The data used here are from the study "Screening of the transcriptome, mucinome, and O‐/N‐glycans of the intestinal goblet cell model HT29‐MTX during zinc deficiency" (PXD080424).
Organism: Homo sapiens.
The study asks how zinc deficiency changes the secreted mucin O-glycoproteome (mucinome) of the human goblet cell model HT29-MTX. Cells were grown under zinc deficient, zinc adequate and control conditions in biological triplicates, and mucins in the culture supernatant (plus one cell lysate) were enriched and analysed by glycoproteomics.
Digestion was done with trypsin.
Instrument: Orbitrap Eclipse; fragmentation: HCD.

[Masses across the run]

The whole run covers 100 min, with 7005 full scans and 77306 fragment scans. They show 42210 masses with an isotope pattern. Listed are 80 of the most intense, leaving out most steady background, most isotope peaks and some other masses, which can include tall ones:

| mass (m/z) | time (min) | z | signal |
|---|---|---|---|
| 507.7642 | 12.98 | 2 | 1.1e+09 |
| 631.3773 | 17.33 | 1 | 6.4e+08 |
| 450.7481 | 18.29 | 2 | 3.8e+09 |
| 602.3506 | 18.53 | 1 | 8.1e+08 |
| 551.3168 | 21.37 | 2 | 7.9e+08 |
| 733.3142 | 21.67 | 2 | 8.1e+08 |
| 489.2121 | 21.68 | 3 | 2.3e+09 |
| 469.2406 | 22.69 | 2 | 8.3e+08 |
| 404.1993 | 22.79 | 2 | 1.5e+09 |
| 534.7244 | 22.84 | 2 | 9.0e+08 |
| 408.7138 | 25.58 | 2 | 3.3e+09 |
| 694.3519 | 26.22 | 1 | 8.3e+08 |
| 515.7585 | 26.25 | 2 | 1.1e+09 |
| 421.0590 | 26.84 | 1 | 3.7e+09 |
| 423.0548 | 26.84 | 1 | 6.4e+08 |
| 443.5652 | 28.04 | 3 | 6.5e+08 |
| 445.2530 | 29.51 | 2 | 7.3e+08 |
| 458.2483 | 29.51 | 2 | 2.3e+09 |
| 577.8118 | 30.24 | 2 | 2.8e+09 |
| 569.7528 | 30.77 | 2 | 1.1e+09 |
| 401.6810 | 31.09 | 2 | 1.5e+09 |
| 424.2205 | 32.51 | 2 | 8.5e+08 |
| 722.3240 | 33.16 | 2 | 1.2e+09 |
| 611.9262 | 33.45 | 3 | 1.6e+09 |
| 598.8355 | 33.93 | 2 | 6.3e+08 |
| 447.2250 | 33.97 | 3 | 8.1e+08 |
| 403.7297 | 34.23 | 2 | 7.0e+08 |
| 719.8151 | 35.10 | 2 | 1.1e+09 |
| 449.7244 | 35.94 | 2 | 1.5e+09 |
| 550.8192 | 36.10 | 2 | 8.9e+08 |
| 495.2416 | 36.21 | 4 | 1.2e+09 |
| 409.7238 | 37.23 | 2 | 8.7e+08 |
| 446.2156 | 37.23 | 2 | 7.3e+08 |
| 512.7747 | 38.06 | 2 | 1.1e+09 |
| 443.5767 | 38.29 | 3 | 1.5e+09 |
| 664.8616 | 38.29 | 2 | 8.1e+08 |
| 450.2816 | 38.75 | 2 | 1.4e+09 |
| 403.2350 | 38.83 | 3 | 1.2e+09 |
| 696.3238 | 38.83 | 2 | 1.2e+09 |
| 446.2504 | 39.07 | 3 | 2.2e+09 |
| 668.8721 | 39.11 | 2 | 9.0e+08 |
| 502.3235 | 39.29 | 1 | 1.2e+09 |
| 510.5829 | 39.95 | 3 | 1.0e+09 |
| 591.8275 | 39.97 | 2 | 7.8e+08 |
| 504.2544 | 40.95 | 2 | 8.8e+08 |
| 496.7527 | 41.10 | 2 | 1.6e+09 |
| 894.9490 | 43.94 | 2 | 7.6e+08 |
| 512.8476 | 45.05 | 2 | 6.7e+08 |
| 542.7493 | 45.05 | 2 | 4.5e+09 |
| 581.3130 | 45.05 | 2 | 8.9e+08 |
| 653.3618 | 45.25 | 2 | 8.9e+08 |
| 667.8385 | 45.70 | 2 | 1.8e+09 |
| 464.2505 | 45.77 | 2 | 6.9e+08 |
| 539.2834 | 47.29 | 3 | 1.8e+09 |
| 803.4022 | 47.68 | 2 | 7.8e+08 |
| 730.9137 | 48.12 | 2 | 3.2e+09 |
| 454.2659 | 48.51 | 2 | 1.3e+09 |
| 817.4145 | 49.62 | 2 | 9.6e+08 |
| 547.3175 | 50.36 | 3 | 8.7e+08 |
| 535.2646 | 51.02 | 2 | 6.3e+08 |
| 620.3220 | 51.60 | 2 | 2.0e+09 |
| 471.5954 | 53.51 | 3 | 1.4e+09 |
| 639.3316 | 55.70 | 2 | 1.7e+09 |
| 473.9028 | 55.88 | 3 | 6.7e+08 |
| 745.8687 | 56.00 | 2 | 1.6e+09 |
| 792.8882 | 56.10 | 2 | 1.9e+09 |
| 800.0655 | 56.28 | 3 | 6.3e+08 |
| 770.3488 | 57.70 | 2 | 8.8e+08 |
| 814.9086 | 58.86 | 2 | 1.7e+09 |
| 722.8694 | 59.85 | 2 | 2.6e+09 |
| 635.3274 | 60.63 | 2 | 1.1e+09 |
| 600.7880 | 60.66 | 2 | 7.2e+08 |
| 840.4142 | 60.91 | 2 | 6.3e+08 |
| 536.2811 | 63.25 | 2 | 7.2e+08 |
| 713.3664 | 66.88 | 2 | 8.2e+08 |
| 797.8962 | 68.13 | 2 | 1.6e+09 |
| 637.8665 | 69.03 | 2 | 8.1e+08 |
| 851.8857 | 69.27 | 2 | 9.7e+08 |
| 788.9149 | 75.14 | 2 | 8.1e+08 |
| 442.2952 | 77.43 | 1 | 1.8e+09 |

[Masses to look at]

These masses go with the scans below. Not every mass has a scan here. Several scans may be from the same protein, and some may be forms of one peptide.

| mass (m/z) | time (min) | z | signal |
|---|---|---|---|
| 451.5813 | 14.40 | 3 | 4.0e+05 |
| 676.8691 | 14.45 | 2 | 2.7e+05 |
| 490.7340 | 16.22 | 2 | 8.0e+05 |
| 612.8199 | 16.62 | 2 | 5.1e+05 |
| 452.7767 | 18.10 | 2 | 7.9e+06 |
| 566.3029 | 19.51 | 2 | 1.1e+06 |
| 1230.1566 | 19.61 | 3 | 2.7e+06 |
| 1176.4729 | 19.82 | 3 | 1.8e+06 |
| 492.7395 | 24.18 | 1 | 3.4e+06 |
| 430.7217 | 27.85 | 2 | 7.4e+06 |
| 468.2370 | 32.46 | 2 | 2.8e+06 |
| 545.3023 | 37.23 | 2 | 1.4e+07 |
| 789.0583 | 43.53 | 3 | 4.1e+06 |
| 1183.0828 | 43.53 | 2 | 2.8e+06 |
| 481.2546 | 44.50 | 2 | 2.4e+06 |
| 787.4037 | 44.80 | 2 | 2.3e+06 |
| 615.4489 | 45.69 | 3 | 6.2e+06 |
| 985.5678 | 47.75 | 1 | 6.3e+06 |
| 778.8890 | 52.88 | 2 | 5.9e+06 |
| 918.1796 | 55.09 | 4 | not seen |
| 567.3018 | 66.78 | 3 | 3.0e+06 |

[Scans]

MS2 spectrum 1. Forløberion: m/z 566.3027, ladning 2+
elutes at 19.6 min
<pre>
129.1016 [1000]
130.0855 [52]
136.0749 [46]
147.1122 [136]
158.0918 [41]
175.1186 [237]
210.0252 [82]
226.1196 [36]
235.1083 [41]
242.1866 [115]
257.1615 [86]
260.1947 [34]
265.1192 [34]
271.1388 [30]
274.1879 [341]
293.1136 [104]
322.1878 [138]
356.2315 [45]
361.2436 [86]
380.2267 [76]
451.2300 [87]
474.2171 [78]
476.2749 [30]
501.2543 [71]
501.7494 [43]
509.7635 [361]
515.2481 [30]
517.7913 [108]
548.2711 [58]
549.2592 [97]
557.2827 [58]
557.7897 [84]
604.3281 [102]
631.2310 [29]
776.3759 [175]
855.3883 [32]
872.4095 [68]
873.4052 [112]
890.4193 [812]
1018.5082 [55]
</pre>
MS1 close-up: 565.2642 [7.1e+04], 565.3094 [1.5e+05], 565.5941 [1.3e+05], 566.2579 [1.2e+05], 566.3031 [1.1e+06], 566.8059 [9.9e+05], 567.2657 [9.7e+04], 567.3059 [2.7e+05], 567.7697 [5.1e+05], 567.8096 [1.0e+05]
Proposed peptides:
1. IKNGDQDTLK, 99%
Source protein: Tumor necrosis factor receptor superfamily member 11B (TNFRSF11B, O00300)
Matched peaks: 147.11 is y1, 260.19 is y2, 361.24 is y3, 476.27 is y4, 604.33 is y5, 776.38 is y7, 890.42 is y8, 1018.51 is y9, 509.76 is y9^2, 242.19 is b2, 356.23 is b3, 872.41 is b8, 129.10 is y1-H2O, 130.09 is y1-NH3, 873.41 is y8-NH3, 501.25 is y9-NH3^2, 855.39 is b8-NH3, 557.79 is precursor-NH3^2

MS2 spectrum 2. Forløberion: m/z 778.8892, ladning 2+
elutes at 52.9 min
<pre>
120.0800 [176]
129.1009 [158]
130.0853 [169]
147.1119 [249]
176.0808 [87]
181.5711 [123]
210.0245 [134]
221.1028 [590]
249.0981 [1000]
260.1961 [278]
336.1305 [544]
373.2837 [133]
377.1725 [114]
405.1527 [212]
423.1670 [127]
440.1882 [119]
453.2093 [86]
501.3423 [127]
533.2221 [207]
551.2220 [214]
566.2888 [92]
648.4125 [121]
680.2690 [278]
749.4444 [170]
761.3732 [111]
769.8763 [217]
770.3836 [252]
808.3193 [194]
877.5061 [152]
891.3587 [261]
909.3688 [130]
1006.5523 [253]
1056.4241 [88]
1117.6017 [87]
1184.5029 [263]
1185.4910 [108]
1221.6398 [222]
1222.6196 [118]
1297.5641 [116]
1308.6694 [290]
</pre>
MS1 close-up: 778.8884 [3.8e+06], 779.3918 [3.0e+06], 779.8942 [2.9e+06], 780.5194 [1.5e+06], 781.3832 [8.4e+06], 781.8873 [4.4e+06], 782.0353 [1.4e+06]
Proposed peptides:
1. [-17.0265]-QHSSQEQTFQLLK, 99%
Source protein: Tumor necrosis factor receptor superfamily member 11B (TNFRSF11B, O00300)
Matched peaks: 147.11 is y1, 260.20 is y2, 373.28 is y3, 501.34 is y4, 648.41 is y5, 749.44 is y6, 877.51 is y7, 1006.55 is y8, 1221.64 is y10, 1308.67 is y11, 249.10 is b2, 336.13 is b3, 423.17 is b4, 551.22 is b5, 680.27 is b6, 808.32 is b7, 909.37 is b8, 1056.42 is b9, 1184.50 is b10, 1297.56 is b11, 129.10 is y1-H2O, 130.09 is y1-NH3, 1117.60 is y9-NH3, 405.15 is b4-H2O, 891.36 is b8-H2O, 221.10 is a2, 769.88 is precursor-H2O^2, 770.38 is precursor-NH3^2, 440.19 is internal-HSSQ, 120.08 is immonium F

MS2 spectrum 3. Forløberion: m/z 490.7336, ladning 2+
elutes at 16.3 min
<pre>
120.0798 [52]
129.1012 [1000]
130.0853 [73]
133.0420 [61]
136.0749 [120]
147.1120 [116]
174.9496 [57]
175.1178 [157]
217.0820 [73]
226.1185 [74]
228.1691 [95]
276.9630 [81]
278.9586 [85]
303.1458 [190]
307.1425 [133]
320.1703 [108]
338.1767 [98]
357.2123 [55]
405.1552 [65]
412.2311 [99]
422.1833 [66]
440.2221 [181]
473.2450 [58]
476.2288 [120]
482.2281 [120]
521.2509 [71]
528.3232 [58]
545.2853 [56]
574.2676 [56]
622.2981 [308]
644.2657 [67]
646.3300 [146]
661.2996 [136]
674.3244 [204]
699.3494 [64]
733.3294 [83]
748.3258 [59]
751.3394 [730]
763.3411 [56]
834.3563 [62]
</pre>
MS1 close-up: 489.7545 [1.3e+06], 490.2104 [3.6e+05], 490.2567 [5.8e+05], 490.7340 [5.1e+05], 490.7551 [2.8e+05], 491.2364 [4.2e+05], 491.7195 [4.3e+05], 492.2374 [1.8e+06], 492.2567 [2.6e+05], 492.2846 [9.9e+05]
Proposed peptides:
1. YRPQEC[+57.0215]K, 99%
Source protein: Beta-1,4-galactosyltransferase 4 (B4GALT4, O60513)
Matched peaks: 147.11 is y1, 307.14 is y2, 661.30 is y5, 320.17 is b2, 545.29 is b4, 674.32 is b5, 834.36 is b6, 129.10 is y1-H2O, 130.09 is y1-NH3, 644.27 is y5-NH3, 303.15 is b2-NH3, 646.33 is a5, 482.23 is precursor-NH3^2, 133.04 is immonium C(cam), 136.07 is immonium Y

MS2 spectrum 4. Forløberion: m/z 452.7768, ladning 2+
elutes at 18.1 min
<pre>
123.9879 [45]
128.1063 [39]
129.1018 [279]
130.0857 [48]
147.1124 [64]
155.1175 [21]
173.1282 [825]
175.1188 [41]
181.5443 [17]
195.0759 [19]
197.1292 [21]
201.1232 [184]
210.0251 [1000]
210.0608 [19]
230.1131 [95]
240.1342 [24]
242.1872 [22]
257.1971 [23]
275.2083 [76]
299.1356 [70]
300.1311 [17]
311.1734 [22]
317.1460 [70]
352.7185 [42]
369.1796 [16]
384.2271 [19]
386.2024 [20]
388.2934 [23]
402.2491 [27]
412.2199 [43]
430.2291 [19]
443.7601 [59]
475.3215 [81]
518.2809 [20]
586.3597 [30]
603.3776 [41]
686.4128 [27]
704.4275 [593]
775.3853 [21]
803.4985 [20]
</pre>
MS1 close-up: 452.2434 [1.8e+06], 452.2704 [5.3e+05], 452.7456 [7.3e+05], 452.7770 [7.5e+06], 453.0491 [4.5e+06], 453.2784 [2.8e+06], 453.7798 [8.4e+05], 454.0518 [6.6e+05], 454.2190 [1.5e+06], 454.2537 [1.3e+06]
Proposed peptides:
1. TVTQSLKK, 99%
Source protein: Tumor necrosis factor receptor superfamily member 11B (TNFRSF11B, O00300)
Matched peaks: 147.11 is y1, 275.21 is y2, 388.29 is y3, 475.32 is y4, 603.38 is y5, 704.43 is y6, 352.72 is y6^2, 803.50 is y7, 402.25 is y7^2, 201.12 is b2, 430.23 is b4, 129.10 is y1-H2O, 130.09 is y1-NH3, 257.20 is y2-H2O, 586.36 is y5-NH3, 686.41 is y6-H2O, 412.22 is b4-H2O, 173.13 is a2, 230.11 is internal-TQ, 242.19 is internal-LK, 299.14 is internal-TQS-H2O, 317.15 is internal-TQS

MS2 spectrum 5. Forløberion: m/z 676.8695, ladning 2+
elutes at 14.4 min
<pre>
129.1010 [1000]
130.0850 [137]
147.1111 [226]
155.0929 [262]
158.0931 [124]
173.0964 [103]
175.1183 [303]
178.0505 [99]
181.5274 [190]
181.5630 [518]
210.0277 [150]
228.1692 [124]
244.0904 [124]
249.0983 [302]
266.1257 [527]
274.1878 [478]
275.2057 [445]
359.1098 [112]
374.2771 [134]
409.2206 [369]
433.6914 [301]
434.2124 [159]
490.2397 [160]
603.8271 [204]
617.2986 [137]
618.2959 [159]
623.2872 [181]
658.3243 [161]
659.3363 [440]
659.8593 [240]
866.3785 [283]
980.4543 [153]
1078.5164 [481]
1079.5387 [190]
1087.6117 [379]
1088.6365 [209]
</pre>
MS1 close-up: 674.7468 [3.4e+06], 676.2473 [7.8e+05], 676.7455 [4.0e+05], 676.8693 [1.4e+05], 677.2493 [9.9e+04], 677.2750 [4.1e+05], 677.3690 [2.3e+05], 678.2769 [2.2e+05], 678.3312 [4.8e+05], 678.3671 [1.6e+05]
Proposed peptides:
1. HQNKDQDIVKK, 99%
Source protein: Tumor necrosis factor receptor superfamily member 11B (TNFRSF11B, O00300)
Matched peaks: 147.11 is y1, 275.21 is y2, 374.28 is y3, 1087.61 is y9, 266.13 is b2, 623.29 is b5, 866.38 is b7, 433.69 is b7^2, 490.24 is b8^2, 1078.52 is b9, 129.10 is y1-H2O, 130.09 is y1-NH3, 249.10 is b2-NH3

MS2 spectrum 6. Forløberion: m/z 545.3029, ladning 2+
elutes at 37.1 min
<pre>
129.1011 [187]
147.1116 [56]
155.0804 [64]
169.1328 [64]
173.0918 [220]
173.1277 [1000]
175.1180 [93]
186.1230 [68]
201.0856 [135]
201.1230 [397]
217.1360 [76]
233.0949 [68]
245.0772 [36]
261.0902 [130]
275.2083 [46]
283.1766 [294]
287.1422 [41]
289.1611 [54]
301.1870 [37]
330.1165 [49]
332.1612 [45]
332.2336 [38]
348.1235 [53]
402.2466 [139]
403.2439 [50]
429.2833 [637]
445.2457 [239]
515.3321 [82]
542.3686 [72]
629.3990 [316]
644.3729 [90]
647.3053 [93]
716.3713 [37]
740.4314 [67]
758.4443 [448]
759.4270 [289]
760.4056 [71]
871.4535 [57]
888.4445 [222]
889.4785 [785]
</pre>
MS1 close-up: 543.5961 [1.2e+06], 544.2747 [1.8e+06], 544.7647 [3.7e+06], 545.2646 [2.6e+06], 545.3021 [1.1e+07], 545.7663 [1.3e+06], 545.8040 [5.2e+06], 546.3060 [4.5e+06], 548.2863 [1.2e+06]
Proposed peptides:
1. SLMESLPGKK, 99%
Source protein: Tumor necrosis factor receptor superfamily member 11B (TNFRSF11B, O00300)
Matched peaks: 147.11 is y1, 275.21 is y2, 332.23 is y3, 429.28 is y4, 542.37 is y5, 629.40 is y6, 758.44 is y7, 889.48 is y8, 445.25 is y8^2, 201.12 is b2, 332.16 is b3, 129.10 is y1-H2O, 740.43 is y7-H2O, 173.13 is a2, 155.08 is internal-PG, 186.12 is internal-GK, 233.09 is internal-ME-CO, 261.09 is internal-ME, 283.18 is internal-PGK, 348.12 is internal-MES

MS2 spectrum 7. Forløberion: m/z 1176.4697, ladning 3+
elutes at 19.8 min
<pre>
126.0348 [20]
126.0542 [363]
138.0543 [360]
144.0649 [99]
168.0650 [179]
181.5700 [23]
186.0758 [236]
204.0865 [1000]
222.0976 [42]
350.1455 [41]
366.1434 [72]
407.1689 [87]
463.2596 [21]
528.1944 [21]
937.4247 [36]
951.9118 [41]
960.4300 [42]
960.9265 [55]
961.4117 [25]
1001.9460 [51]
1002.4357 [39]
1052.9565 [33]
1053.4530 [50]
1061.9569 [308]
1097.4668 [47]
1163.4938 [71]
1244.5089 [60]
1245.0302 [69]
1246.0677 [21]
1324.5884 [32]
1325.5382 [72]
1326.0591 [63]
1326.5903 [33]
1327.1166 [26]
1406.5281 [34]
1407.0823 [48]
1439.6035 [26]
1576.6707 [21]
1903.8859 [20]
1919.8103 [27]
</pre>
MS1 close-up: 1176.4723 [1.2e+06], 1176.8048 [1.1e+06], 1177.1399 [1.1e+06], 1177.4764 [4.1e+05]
Proposed peptides:
1. GNATHDNIC[+57.0215]SGNSESTQK, glycosylated (about 1607 Da of glycan, composition uncertain), taking the precursor as the M+1 isotope peak, 90%
Source protein: Tumor necrosis factor receptor superfamily member 11B (TNFRSF11B, O00300)
Matched peaks: 463.26 is y4, 937.42 is y9, 1097.47 is y10, 1324.59 is y12, 1439.60 is y13, 1576.67 is y14, 138.05 is oxonium HexNAc fragment, 144.06 is oxonium HexNAc fragment, 168.07 is oxonium HexNAc-2H2O, 186.08 is oxonium HexNAc-H2O, 204.09 is oxonium HexNAc, 366.14 is oxonium HexHexNAc, 528.19 is oxonium Hex2HexNAc, 960.43 is Y0^2, 1061.96 is Y1^2, 1163.49 is Y2^2, 1244.51 is Y3^2, 1325.54 is Y4^2, 1919.81 is Y0, 960.93 is Y0^2 M+1

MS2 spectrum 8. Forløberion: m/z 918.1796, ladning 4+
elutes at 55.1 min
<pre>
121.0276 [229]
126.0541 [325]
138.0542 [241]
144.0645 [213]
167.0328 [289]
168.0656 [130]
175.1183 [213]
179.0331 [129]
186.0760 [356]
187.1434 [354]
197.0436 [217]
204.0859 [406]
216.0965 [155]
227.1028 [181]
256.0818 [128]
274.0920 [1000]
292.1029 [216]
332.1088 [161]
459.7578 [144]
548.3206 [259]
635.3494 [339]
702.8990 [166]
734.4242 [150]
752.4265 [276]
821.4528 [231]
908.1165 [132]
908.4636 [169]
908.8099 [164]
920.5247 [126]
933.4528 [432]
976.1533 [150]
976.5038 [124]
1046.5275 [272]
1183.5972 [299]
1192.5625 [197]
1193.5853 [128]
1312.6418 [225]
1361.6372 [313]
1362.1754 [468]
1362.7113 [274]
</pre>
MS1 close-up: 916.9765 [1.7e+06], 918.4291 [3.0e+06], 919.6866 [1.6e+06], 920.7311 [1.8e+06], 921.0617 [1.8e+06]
Proposed peptides: unknown

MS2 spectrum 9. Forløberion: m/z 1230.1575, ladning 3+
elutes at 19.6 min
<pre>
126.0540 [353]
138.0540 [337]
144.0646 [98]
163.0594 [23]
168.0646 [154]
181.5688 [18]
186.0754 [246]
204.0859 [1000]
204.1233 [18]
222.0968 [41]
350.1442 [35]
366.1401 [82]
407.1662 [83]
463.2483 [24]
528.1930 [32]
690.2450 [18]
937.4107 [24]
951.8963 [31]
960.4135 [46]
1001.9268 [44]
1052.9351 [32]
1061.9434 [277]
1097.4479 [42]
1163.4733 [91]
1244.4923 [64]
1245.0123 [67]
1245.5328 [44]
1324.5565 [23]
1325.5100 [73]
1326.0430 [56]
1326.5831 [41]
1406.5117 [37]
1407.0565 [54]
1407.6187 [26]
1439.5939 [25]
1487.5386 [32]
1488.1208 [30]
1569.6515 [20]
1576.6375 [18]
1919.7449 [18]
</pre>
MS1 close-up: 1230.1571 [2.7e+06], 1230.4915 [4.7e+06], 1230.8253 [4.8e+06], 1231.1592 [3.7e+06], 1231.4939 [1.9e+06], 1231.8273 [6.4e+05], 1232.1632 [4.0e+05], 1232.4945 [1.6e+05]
Proposed peptides:
1. GNATHDNIC[+57.0215]SGNSESTQK plus an N-glycan near 1769 Da; its composition is open, 90%
Source protein: Tumor necrosis factor receptor superfamily member 11B (TNFRSF11B, O00300)
Matched peaks: 463.25 is y4, 937.41 is y9, 1097.45 is y10, 1324.56 is y12, 1439.59 is y13, 1576.64 is y14, 138.05 is oxonium HexNAc fragment, 144.06 is oxonium HexNAc fragment, 168.06 is oxonium HexNAc-2H2O, 186.08 is oxonium HexNAc-H2O, 204.09 is oxonium HexNAc, 366.14 is oxonium HexHexNAc, 528.19 is oxonium Hex2HexNAc, 960.41 is Y0^2, 1061.94 is Y1^2, 1163.47 is Y2^2, 1244.49 is Y3^2

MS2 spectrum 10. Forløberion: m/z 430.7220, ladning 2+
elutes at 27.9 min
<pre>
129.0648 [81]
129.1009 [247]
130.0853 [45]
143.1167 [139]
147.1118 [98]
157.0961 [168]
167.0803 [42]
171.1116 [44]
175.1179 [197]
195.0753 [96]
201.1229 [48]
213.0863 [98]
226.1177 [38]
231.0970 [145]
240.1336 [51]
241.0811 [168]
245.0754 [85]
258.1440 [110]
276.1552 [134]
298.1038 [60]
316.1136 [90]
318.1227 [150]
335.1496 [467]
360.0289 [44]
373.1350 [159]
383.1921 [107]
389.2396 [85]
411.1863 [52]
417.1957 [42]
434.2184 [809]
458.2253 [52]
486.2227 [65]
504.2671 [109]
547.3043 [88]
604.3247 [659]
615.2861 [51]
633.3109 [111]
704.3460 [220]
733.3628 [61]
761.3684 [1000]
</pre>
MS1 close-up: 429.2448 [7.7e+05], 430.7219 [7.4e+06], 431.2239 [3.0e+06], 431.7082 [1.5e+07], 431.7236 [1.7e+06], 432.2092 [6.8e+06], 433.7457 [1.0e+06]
Proposed peptides:
1. VGAEDIEK, 99%
Source protein: Tumor necrosis factor receptor superfamily member 11B (TNFRSF11B, O00300)
Matched peaks: 147.11 is y1, 276.16 is y2, 389.24 is y3, 504.27 is y4, 633.31 is y5, 704.35 is y6, 761.37 is y7, 157.10 is b2, 130.09 is y1-NH3, 258.14 is y2-H2O, 129.10 is a2, 373.14 is internal-GAED
Likely interfering peptide: EEGLVC[+57.0215]R (2+), giving 175.12 is y1, 316.11 is b3, 335.15 is y2, 434.22 is y3, 547.30 is y4, 604.32 is y5, 733.36 is y6

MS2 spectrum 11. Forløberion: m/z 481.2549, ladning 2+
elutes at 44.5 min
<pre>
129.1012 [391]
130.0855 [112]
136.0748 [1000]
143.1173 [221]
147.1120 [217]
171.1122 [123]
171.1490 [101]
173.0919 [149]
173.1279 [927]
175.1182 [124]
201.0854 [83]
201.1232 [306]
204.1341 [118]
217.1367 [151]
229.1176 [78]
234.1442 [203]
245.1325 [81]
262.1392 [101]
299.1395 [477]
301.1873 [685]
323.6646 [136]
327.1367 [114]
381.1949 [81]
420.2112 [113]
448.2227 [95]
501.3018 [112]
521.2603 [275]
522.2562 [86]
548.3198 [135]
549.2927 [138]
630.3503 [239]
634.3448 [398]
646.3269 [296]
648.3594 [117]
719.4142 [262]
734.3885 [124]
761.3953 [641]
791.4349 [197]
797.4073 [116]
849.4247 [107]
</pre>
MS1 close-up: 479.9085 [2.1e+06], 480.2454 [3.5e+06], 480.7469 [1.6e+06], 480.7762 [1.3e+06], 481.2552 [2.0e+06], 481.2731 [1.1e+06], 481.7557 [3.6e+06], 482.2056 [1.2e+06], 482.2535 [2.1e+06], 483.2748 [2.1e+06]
Relative to scan 6, this peptide measures about 128.10 Da lighter. Shared peaks include that scan's b2 and y1. Shifted by that mass: that scan's y3 to 204.13 (y2 here), y4 to 301.19 (y3 here), y6 to 501.30 (y5 here), y7 to 630.35 (y6 here), y8 to 761.40 (y7 here).
Proposed peptides:
1. SLMESLPGK, 99%
Source protein: Tumor necrosis factor receptor superfamily member 11B (TNFRSF11B, O00300)
Matched peaks: 147.11 is y1, 204.13 is y2, 301.19 is y3, 501.30 is y5, 630.35 is y6, 761.40 is y7, 381.19 is y7^2, 201.12 is b2, 129.10 is y1-H2O, 130.09 is y1-NH3, 173.13 is a2

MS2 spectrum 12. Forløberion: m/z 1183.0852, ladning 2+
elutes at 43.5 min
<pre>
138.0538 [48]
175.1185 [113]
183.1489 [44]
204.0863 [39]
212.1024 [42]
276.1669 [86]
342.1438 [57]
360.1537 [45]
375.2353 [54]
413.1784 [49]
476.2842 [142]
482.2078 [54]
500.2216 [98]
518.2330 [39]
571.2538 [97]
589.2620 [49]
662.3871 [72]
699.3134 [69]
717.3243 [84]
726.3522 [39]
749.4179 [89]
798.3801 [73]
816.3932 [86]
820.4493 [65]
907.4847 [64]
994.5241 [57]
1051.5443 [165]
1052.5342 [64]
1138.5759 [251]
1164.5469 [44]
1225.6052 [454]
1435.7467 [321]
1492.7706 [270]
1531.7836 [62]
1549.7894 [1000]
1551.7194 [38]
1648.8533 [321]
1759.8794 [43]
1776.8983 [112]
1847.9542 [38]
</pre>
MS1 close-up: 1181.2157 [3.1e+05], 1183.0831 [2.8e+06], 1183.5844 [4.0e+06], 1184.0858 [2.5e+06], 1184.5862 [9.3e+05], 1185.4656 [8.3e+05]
Proposed peptides:
1. ASASGSGAQVGGPISSGSSASSVTVTR, 99%
Source protein: Prelamin-A/C (LMNA, P02545)
Matched peaks: 175.12 is y1, 276.17 is y2, 375.24 is y3, 476.28 is y4, 662.39 is y6, 749.42 is y7, 820.45 is y8, 907.48 is y9, 994.52 is y10, 1051.54 is y11, 1138.58 is y12, 1225.61 is y13, 1435.75 is y15, 1492.77 is y16, 1549.79 is y17, 1648.85 is y18, 1776.90 is y19, 1847.95 is y20, 589.26 is b8, 717.32 is b9, 816.39 is b10, 1531.78 is y17-H2O, 1759.88 is y19-NH3, 212.10 is b3-H2O, 571.25 is b8-H2O, 699.31 is b9-H2O, 798.38 is b10-H2O

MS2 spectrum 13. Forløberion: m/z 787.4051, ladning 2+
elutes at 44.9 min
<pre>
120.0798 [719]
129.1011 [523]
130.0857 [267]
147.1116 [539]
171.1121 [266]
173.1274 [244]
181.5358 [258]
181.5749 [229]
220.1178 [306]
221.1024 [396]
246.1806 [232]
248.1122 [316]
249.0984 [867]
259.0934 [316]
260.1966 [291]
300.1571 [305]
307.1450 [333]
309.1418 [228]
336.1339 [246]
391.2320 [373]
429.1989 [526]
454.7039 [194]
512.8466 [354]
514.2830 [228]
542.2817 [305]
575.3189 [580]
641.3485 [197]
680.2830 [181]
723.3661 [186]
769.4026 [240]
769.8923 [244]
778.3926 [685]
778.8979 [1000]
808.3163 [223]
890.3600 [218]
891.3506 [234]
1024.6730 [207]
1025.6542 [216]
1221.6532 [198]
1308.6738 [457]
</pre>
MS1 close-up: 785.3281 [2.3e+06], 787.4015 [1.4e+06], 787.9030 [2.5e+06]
Compared with scan 2, the neutral mass is about 17.03 Da heavier. Recurring here: that scan's y1, y2, y10 and y11.
Proposed peptides:
1. QHSSQEQTFQLLK, 90%
Source protein: Tumor necrosis factor receptor superfamily member 11B (TNFRSF11B, O00300)
Matched peaks: 147.11 is y1, 260.20 is y2, 1221.65 is y10, 1308.67 is y11, 723.37 is y12^2, 129.10 is y1-H2O, 130.09 is y1-NH3, 248.11 is b2-H2O, 249.10 is b2-NH3, 336.13 is b3-NH3, 808.32 is b7-NH3, 454.70 is b8-H2O^2, 778.39 is precursor-H2O^2, 778.90 is precursor-NH3^2, 120.08 is immonium F

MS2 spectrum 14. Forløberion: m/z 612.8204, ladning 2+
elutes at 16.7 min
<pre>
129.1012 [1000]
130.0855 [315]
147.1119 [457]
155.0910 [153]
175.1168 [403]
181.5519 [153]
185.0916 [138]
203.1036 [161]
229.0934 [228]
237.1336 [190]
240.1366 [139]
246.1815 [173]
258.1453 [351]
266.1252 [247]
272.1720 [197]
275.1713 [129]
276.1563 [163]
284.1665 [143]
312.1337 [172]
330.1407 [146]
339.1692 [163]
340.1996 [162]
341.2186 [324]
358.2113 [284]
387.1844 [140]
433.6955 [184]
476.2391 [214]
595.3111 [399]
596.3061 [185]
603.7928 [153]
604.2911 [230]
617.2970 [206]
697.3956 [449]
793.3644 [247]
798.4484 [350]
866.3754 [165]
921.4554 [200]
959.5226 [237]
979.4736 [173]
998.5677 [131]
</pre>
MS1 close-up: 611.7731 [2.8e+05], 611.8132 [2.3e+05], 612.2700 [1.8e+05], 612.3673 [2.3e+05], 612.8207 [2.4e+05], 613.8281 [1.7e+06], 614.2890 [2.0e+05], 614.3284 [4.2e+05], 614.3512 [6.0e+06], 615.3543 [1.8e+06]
Against scan 5, this peptide measures about 128.10 Da lighter. The peaks in common include scan 5's b2, b7, b7^2 and y1. Moved by the same mass: that scan's y3 to 246.18 (y2 here), y9 to 959.52 (y8 here).
Proposed peptides:
1. HQNKDQDIVK, 90%
Source protein: Tumor necrosis factor receptor superfamily member 11B (TNFRSF11B, O00300)
Matched peaks: 147.11 is y1, 246.18 is y2, 959.52 is y8, 266.13 is b2, 866.38 is b7, 433.70 is b7^2, 979.47 is b8, 129.10 is y1-H2O, 130.09 is y1-NH3

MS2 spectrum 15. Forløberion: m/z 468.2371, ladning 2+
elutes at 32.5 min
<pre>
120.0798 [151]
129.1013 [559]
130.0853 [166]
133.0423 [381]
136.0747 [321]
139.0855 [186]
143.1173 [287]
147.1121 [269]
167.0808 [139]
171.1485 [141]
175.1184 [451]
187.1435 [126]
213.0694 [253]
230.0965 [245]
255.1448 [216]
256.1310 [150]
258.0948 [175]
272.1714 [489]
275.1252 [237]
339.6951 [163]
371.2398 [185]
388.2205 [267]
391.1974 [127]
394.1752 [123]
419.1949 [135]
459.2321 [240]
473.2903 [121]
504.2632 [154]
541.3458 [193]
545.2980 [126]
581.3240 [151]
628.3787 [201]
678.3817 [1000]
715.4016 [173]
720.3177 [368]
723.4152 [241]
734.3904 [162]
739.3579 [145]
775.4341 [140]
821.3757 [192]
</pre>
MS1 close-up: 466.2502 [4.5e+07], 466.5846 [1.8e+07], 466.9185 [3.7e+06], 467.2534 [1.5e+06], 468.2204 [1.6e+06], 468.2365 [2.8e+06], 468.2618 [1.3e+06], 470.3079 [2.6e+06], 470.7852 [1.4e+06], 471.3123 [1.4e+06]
Proposed peptides:
1. C[+57.0215]PPGTYLK, 98%
Source protein: Tumor necrosis factor receptor superfamily member 11B (TNFRSF11B, O00300)
Matched peaks: 147.11 is y1, 581.32 is y5, 678.38 is y6, 339.70 is y6^2, 775.43 is y7, 388.22 is y7^2, 258.09 is b2, 129.10 is y1-H2O, 130.09 is y1-NH3, 133.04 is a1, 230.10 is a2, 459.23 is precursor-H2O^2, 256.13 is internal-PGT, 419.19 is internal-PGTY, 136.07 is immonium Y

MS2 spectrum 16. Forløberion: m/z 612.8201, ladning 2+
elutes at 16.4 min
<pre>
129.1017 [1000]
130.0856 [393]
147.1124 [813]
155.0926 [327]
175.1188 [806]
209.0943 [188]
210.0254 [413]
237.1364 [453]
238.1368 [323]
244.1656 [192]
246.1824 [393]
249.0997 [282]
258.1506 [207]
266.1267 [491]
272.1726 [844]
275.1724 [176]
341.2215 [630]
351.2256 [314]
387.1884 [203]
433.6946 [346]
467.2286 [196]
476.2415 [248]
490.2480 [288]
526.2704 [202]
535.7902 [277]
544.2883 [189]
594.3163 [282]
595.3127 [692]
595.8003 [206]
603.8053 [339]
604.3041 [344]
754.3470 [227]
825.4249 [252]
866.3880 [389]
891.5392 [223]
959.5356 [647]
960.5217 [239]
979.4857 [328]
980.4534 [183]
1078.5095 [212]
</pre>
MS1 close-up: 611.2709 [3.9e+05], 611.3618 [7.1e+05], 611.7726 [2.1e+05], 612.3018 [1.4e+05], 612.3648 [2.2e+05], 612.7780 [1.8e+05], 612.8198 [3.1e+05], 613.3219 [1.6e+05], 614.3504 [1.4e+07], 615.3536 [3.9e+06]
Same precursor as scan 14 and at about the same time. Recurring here: scan 14's b2, b7, b7^2, y1 and y2.
Proposed peptides:
1. HQNKDQDIVK, 99%
Source protein: Tumor necrosis factor receptor superfamily member 11B (TNFRSF11B, O00300)
Matched peaks: 147.11 is y1, 246.18 is y2, 544.29 is y9^2, 266.13 is b2, 866.39 is b7, 433.69 is b7^2, 1078.51 is b9, 129.10 is y1-H2O, 130.09 is y1-NH3, 249.10 is b2-NH3, 490.25 is b4-H2O, 603.81 is precursor-H2O^2, 604.30 is precursor-NH3^2

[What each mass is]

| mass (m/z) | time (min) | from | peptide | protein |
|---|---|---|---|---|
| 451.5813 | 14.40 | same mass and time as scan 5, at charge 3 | HQNKDQDIVKK | TNFRSF11B |
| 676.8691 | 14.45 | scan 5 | HQNKDQDIVKK | TNFRSF11B |
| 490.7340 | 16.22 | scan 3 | YRPQEC[+57.0215]K | B4GALT4 |
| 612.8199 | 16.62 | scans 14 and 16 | HQNKDQDIVK | TNFRSF11B |
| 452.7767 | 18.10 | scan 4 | TVTQSLKK | TNFRSF11B |
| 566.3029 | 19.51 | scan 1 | IKNGDQDTLK | TNFRSF11B |
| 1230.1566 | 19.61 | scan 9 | GNATHDNIC[+57.0215]SGNSESTQK, glycosylated (about 1769 Da of glycan, composition uncertain) | TNFRSF11B |
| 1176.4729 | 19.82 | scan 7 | GNATHDNIC[+57.0215]SGNSESTQK, glycosylated (about 1607 Da of glycan, composition uncertain), taking the precursor as the M+1 isotope peak | TNFRSF11B |
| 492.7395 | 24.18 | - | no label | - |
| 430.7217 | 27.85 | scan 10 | VGAEDIEK | TNFRSF11B |
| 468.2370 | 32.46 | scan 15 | C[+57.0215]PPGTYLK | TNFRSF11B |
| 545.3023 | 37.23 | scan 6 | SLMESLPGKK | TNFRSF11B |
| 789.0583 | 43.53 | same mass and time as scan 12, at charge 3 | ASASGSGAQVGGPISSGSSASSVTVTR | LMNA |
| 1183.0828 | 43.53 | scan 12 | ASASGSGAQVGGPISSGSSASSVTVTR | LMNA |
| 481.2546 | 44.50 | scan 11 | SLMESLPGK | TNFRSF11B |
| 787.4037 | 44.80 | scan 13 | QHSSQEQTFQLLK | TNFRSF11B |
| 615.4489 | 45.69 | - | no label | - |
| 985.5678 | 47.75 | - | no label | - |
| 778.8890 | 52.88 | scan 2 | [-17.0265]-QHSSQEQTFQLLK | TNFRSF11B |
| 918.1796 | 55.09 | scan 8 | no label | - |
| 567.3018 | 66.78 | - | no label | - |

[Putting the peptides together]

- Scans 1, 2, 4, 5, 6, 7, 9, 10, 11, 13, 14, 15 and 16: 10 peptides of Tumor necrosis factor receptor superfamily member 11B (TNFRSF11B, O00300). These scans cover residues 44-51, 177-194, 243-255, 259-269, 297-314, 334-343 and 360-367 of its 401 residues.